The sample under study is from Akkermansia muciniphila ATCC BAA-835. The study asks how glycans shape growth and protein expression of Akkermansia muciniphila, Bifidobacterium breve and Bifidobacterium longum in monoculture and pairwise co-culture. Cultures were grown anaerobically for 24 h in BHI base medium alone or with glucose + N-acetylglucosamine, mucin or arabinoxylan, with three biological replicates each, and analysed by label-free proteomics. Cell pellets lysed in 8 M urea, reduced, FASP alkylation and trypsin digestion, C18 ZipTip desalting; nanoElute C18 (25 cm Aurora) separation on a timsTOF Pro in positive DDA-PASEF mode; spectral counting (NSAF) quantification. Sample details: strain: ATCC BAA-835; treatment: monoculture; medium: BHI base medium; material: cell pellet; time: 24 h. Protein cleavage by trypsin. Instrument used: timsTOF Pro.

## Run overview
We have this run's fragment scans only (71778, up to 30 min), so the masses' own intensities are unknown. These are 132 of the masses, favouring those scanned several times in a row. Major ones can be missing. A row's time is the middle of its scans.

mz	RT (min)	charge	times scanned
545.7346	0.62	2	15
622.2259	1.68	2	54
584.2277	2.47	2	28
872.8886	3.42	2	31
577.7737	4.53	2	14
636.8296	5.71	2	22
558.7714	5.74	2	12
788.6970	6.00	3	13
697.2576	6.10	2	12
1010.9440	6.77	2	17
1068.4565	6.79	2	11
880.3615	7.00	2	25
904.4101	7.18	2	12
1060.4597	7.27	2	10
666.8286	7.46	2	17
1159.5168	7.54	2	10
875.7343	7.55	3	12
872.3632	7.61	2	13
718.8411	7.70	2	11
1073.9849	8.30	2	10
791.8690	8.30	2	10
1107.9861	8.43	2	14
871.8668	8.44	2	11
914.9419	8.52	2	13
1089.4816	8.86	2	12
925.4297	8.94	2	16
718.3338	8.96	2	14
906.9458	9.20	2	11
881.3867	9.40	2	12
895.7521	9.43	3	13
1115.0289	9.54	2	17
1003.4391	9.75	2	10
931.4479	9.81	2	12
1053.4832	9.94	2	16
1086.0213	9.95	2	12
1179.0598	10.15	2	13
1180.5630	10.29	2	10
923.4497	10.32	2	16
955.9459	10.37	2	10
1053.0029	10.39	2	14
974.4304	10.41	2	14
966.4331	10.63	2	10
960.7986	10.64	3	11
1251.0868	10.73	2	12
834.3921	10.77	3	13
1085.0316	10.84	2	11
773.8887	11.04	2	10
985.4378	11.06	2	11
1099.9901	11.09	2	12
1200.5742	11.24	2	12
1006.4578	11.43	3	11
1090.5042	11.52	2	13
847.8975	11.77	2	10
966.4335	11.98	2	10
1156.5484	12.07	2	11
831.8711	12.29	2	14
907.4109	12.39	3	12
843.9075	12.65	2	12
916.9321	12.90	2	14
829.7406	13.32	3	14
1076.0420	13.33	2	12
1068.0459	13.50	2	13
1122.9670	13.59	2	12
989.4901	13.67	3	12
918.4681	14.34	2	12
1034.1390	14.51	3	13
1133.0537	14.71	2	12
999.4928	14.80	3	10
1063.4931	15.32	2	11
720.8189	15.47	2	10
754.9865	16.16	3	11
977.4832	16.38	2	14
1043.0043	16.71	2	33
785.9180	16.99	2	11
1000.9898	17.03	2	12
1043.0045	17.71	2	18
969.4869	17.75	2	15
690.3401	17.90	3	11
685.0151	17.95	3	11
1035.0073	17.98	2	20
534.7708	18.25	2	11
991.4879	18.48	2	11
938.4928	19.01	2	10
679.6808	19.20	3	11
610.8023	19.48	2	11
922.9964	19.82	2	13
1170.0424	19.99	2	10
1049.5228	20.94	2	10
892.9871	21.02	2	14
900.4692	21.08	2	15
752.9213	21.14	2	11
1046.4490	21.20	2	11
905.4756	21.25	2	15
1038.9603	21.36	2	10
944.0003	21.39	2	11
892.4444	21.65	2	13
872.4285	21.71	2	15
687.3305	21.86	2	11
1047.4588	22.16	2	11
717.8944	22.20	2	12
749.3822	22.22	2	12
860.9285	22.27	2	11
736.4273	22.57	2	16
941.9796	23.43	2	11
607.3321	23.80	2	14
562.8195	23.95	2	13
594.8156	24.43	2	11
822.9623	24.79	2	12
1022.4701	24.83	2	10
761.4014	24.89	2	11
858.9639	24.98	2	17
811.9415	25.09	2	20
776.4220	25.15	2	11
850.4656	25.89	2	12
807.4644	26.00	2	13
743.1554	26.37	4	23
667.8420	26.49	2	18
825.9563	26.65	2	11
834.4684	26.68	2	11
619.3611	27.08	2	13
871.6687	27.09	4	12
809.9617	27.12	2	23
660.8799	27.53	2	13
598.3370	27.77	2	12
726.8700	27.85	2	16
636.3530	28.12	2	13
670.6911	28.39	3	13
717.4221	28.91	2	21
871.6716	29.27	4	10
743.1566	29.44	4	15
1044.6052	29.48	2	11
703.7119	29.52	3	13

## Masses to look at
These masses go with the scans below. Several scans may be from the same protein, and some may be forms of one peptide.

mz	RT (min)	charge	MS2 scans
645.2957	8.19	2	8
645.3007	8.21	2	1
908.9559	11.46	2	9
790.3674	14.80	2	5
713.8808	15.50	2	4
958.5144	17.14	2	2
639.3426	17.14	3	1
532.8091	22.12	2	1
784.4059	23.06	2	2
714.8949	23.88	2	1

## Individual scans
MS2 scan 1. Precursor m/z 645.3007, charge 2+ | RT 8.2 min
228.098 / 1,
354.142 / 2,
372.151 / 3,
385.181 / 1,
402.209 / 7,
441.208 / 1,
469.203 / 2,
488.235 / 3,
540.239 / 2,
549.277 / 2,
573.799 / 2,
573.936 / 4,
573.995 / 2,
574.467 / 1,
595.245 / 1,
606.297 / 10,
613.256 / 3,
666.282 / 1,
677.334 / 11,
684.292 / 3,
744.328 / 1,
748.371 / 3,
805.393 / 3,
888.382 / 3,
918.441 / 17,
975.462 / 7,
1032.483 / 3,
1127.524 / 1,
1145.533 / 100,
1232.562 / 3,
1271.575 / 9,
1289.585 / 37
Candidate sequences:
- GDAAGLENC[+57.0215]LNR, 90%
Source protein: Short chain dehydrogenase (AMLFYP55_02454, A0A6N2T5H6)
Marked peaks:
ion	m/z
b5-H2O	354.142
b5	372.151
y8^2+	488.235
y7	918.441
y8	975.462
y11	1232.562
prec	1289.585

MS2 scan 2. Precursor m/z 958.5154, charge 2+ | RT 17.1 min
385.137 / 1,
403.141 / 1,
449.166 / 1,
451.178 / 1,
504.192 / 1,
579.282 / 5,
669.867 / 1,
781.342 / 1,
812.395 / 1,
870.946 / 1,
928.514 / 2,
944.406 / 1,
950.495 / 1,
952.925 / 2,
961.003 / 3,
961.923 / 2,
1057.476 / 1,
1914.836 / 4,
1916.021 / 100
Candidate sequences:
- STFDKPLAQVQLQDVAR, 60%
- anything else, 40%
Source protein: Chloride channel core (Amuc_2049, B2UP88), if the peptide is right
Marked peaks:
ion	m/z
b4	451.178
b5	579.282
y8	928.514
prec	1916.021

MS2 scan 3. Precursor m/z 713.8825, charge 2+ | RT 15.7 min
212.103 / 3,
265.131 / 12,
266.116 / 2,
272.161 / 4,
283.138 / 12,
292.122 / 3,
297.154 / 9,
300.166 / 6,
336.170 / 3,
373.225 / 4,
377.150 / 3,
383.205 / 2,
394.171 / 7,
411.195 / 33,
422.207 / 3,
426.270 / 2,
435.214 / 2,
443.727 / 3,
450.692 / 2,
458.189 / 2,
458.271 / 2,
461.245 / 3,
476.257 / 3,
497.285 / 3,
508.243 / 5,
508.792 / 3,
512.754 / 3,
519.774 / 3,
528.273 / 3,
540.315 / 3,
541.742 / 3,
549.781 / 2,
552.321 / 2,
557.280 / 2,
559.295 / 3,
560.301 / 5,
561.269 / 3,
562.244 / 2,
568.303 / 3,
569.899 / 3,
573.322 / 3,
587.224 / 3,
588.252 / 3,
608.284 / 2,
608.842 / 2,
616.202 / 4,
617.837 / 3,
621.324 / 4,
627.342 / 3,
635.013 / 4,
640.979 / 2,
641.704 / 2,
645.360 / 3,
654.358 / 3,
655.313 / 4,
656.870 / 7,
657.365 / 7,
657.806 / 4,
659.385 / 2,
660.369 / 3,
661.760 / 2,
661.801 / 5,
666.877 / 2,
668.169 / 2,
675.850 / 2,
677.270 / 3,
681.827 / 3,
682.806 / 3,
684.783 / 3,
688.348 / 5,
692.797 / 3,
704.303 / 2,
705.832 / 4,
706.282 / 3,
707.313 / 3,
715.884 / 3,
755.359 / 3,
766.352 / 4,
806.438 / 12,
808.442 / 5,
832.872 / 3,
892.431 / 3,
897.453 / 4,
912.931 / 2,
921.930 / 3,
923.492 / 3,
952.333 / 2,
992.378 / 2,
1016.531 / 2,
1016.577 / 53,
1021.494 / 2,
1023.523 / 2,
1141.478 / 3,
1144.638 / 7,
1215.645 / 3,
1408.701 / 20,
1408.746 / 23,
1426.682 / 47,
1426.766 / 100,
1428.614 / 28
Candidate sequences:
- NPAQPIFVTSPAGK, 90%
Source protein: Chloride channel core (Amuc_2049, B2UP88)
Marked peaks:
ion	m/z
b2	212.103
b3-H2O	265.131
b3-NH3	266.116
b3	283.138
internal PAQ	297.154
a4	383.205
b4-NH3	394.171
b4	411.195
b5	508.243
y10^2+	508.792
y6	560.301
b6	621.324
internal PIFVTS	645.360
internal PAQPIF	654.358
y13^2+	656.870
y7	659.385
y8	806.438
y10	1016.577
y11	1144.638
prec	1426.766

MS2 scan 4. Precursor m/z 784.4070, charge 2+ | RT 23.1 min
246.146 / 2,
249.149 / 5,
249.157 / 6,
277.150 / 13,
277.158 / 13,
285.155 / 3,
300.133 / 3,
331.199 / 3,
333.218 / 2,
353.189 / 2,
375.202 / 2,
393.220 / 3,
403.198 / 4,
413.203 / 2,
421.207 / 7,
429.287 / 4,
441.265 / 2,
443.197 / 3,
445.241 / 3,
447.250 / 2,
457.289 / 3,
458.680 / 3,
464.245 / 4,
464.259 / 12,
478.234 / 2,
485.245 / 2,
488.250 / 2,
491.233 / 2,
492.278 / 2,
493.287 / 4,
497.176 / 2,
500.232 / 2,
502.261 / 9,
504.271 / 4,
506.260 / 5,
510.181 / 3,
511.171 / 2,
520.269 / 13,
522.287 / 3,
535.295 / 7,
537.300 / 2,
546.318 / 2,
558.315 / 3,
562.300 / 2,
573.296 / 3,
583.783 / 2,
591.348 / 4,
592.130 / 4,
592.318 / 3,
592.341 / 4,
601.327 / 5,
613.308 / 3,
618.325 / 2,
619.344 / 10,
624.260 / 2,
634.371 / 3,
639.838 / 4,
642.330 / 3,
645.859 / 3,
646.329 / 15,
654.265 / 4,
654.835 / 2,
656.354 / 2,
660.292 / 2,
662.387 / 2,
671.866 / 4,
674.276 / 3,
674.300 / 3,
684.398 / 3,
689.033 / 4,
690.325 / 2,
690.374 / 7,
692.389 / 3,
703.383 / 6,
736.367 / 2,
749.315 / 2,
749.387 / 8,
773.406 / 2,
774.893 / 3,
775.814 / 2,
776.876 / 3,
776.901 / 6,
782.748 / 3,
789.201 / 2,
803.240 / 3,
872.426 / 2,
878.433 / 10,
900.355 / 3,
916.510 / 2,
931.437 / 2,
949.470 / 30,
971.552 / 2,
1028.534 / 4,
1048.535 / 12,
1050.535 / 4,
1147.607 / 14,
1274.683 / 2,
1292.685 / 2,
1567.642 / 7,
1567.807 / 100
Candidate sequences:
- YLGSVVAEDVAAFAR, 99%
Source protein: Chloride channel core (Amuc_2049, B2UP88)
Marked peaks:
ion	m/z
a2	249.157
b2	277.158
y7^2+	375.202
y3	393.220
b4-H2O	403.198
b4	421.207
y4	464.259
a5	492.278
b5-H2O	502.261
b5	520.269
y5	535.295
a6	591.348
b6-H2O	601.327
b6	619.344
y6	634.371
y13^2+	646.329
a7	662.387
b7	690.374
y7	749.387
y8	878.433
y9	949.470
y10	1048.535
y11	1147.607
prec	1567.807

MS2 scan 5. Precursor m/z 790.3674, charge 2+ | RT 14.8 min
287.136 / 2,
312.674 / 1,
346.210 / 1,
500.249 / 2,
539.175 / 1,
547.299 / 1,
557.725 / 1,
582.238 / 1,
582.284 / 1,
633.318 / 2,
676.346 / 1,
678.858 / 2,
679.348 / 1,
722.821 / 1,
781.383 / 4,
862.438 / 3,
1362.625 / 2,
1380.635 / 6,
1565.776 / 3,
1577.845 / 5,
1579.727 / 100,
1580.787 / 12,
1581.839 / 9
Candidate sequences:
- AQSMYHDSLAFGPR, 90%
Source protein: Chloride channel core (Amuc_2049, B2UP88)
Marked peaks:
ion	m/z
b3	287.136
y9^2+	500.249
y5	547.299
y8	862.438
y12-H2O	1362.625
y12	1380.635
prec	1579.727

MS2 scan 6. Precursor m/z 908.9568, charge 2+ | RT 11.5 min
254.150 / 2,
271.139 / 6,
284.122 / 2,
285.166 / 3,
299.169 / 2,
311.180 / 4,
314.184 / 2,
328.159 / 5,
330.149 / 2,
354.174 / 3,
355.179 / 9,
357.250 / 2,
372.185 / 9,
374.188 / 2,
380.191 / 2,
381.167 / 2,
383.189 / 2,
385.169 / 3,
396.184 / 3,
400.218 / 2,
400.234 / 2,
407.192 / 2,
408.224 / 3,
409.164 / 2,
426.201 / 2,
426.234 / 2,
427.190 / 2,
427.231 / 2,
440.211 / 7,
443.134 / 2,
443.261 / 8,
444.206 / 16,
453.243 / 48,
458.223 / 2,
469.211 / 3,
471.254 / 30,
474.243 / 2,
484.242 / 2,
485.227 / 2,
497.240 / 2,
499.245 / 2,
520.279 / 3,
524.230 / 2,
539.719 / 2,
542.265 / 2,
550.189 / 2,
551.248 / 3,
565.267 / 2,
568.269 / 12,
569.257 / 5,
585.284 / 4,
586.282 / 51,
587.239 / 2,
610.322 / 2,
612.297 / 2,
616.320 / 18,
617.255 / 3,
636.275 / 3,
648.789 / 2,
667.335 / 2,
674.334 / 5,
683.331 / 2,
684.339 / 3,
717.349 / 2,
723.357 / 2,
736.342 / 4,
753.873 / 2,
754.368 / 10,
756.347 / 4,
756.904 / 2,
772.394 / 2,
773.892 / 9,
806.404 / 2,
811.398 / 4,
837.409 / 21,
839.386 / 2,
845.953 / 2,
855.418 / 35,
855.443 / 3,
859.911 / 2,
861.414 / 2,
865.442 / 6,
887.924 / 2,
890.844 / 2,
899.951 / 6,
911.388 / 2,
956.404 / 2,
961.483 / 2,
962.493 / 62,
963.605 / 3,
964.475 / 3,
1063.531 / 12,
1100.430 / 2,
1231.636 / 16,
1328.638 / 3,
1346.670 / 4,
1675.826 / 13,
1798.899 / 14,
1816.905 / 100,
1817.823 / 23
Candidate sequences: none found

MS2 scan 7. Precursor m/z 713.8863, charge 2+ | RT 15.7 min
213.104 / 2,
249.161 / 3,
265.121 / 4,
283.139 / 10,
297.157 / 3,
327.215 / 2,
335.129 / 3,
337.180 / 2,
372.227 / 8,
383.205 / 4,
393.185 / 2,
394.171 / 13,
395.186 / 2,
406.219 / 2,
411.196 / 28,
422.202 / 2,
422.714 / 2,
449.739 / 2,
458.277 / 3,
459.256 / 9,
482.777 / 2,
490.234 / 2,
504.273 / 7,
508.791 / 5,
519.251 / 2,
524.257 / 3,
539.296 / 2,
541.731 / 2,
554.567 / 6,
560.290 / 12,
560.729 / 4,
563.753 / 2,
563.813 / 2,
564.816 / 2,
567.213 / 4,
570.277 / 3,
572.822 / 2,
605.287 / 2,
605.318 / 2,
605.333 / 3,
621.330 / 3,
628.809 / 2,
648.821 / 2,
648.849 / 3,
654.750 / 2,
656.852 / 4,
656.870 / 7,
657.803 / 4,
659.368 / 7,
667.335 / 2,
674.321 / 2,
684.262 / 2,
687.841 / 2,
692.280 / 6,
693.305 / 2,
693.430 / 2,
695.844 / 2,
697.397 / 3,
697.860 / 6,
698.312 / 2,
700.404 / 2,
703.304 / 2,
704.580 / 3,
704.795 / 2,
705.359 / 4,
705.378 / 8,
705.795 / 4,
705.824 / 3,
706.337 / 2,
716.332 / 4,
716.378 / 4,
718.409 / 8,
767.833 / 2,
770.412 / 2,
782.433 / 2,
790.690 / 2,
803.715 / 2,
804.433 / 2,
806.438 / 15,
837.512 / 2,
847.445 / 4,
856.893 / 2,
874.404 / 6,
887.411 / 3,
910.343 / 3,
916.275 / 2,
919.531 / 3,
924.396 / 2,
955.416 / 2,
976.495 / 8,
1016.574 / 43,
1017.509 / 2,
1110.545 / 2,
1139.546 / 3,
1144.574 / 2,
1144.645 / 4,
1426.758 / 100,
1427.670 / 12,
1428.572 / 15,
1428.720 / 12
The same precursor as scan 3 and at about the same time. The peaks in common include that scan's b3, b4, b6, y8, y10, y10^2+, y11 and y13^2+.
Candidate sequences:
- NPAQPIFVTSPAGK, 99%
Source protein: Chloride channel core (Amuc_2049, B2UP88)
Marked peaks:
ion	m/z
b3	283.139
internal PAQ	297.157
y4	372.227
a4	383.205
b4-H2O	393.185
b4-NH3	394.171
b4	411.196
y5	459.256
b5-H2O	490.234
y10^2+	508.791
y11-H2O^2+	563.813
y11^2+	572.822
b6	621.330
y13^2+	656.870
y7	659.368
prec-NH3^2+	705.378
y8	806.438
y9	919.531
y10	1016.574
y11	1144.645
prec	1426.758

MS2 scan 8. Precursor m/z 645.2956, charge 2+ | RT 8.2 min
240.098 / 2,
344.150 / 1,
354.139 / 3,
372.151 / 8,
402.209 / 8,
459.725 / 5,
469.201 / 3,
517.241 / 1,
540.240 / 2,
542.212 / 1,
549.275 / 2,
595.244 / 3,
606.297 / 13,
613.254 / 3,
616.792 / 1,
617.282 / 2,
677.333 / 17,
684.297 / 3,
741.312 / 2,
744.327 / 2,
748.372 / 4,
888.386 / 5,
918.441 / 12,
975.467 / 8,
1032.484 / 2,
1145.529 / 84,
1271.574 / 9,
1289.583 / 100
Same precursor as scan 1 and at about the same time. The peaks in common include scan 1's b5, y7 and y8.
Candidate sequences:
- GDAAGLENC[+57.0215]LNR, 90%
Source protein: Short chain dehydrogenase (AMLFYP55_02454, A0A6N2T5H6)
Marked peaks:
ion	m/z
b5-H2O	354.139
b5	372.151
y7^2+	459.725
y11^2+	616.792
y7	918.441
y8	975.467
prec	1289.583

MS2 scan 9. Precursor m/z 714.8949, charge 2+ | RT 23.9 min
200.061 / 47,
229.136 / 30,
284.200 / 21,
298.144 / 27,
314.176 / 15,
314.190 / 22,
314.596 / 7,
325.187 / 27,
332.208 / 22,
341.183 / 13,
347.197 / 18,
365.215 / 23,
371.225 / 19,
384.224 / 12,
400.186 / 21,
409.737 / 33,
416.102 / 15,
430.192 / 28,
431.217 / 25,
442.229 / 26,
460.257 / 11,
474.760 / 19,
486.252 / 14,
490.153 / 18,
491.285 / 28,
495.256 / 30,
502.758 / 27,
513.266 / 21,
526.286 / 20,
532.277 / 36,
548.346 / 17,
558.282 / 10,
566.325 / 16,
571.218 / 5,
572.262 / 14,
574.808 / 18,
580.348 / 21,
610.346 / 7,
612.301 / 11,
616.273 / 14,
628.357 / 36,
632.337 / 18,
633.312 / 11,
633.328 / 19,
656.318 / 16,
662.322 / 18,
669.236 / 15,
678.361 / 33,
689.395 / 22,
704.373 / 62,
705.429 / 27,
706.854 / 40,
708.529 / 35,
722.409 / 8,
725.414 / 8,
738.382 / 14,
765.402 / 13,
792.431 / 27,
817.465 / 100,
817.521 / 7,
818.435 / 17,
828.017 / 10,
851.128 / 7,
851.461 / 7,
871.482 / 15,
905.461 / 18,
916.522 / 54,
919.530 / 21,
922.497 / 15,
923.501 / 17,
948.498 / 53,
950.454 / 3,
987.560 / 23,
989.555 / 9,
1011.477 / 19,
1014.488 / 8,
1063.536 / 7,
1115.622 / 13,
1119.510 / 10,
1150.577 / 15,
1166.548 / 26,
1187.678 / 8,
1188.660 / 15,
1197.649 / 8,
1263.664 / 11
Candidate sequences:
- ELAQAVLAMDVLR, 99%
Source protein: Chloride channel core (Amuc_2049, B2UP88)
Marked peaks:
ion	m/z
b3	314.176
internal LAQA	384.224
b4	442.229
b5-H2O	495.256
b5	513.266
y5	633.328
y6	704.373
b7	725.414
y7	817.465
y8	916.522
y9	987.560
y10	1115.622

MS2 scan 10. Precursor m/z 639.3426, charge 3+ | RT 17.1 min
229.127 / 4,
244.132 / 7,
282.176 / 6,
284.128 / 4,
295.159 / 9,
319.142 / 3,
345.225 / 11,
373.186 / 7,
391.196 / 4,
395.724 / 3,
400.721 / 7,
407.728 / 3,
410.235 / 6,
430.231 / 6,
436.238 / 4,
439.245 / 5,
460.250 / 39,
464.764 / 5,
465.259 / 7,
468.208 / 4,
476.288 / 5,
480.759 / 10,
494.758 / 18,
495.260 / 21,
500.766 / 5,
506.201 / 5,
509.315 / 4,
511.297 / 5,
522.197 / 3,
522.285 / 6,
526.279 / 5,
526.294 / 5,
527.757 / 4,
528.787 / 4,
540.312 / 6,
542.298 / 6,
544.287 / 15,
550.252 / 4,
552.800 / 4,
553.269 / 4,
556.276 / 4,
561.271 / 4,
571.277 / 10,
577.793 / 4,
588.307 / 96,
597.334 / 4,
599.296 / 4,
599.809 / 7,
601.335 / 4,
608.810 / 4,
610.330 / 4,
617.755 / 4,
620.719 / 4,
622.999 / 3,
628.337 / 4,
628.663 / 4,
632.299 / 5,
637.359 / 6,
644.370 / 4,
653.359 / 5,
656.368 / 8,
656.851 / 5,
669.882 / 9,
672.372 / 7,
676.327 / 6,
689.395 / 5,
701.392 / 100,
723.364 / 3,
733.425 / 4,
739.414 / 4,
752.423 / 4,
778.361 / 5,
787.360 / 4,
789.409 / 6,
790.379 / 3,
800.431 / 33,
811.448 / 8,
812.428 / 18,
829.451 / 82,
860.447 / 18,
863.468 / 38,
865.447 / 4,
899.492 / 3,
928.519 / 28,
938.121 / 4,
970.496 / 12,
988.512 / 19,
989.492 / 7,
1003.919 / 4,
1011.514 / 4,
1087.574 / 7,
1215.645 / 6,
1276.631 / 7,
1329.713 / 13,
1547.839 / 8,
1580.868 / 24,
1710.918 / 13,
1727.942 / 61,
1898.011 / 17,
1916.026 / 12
Candidate sequences:
- STFDKPLAQVQLQDVAR, 99%
Source protein: Chloride channel core (Amuc_2049, B2UP88)
Marked peaks:
ion	m/z
y2-NH3	229.127
y3	345.225
internal FDK	391.196
internal PLAQ	410.235
y4	460.250
y8^2+	464.764
b9^2+	494.758
b9^2+ iso1	495.260
y9^2+	528.787
b10^2+	544.287
b5-H2O	561.271
y5-NH3	571.277
y5	588.307
b11-NH3^2+	599.809
y16^3+	610.330
b6	676.327
y6	701.392
y13^2+	733.425
b7	789.409
y7-H2O	811.448
y7-NH3	812.428
y7	829.451
b8	860.447
y8	928.519
b9-H2O	970.496
b9	988.512
b10	1087.574
b11	1215.645
y14	1580.868
y15-NH3	1710.918
y15	1727.942
prec	1916.026

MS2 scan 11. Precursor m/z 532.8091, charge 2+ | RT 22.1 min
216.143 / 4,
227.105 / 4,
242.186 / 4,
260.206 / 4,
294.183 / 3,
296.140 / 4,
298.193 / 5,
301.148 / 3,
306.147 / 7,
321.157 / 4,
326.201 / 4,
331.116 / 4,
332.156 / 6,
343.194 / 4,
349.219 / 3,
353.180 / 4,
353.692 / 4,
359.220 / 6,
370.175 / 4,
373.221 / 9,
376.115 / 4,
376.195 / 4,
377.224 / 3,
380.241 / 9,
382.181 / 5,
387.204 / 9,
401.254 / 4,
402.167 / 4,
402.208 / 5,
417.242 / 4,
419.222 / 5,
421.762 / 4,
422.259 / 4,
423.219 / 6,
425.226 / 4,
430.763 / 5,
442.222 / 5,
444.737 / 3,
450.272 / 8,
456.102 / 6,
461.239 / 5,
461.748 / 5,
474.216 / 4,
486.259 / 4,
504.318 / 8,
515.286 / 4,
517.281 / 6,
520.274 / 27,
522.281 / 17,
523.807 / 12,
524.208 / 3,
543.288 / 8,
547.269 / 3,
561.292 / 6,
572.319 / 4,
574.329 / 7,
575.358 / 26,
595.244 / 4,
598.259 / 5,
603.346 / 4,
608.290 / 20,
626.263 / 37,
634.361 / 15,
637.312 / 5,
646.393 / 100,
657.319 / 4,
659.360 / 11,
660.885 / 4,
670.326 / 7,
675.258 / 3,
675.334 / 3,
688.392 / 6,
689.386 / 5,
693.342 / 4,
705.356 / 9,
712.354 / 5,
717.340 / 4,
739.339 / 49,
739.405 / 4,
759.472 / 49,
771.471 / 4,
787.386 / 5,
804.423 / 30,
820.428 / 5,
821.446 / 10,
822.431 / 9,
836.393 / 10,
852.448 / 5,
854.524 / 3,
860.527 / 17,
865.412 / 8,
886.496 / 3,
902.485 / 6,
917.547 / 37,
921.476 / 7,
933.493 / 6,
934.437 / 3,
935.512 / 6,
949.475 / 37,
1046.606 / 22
Candidate sequences:
- FGTIAAMLIK, 99%
Source protein: Chloride channel core (Amuc_2049, B2UP88)
Marked peaks:
ion	m/z
y2-H2O	242.186
b3	306.147
internal GTIA	343.194
y7^2+	380.241
internal IAAM	387.204
b4	419.222
y8-H2O^2+	421.762
y8-NH3^2+	422.259
y8^2+	430.763
y9-H2O^2+	450.272
y4	504.318
prec-H2O^2+	523.807
b6-H2O	543.288
b6	561.292
y5	575.358
y6	646.393
y7	759.472
y8	860.527
y9	917.547

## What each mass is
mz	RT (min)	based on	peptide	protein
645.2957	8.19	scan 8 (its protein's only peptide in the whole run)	GDAAGLENC[+57.0215]LNR	Short chain dehydrogenase (A0A6N2T5H6) (rests on one peptide)
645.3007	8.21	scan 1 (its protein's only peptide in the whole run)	GDAAGLENC[+57.0215]LNR	Short chain dehydrogenase (A0A6N2T5H6) (rests on one peptide)
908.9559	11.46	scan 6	unlabelled	-
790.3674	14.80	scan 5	AQSMYHDSLAFGPR	Chloride channel core (B2UP88)
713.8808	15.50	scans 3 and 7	NPAQPIFVTSPAGK	Chloride channel core (B2UP88)
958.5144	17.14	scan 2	STFDKPLAQVQLQDVAR (uncertain)	Chloride channel core (B2UP88), if the peptide is right
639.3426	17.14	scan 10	STFDKPLAQVQLQDVAR	Chloride channel core (B2UP88)
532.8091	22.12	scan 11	FGTIAAMLIK	Chloride channel core (B2UP88)
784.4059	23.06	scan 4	YLGSVVAEDVAAFAR	Chloride channel core (B2UP88)
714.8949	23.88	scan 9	ELAQAVLAMDVLR	Chloride channel core (B2UP88)

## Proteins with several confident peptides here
- Scans 3, 4, 5, 7, 9, 10 and 11: 6 peptides of Chloride channel core (Amuc_2049, B2UP88). These scans cover residues 440-470, 482-520 and 523-535 of its 596 residues. Scan 2 may belong here too.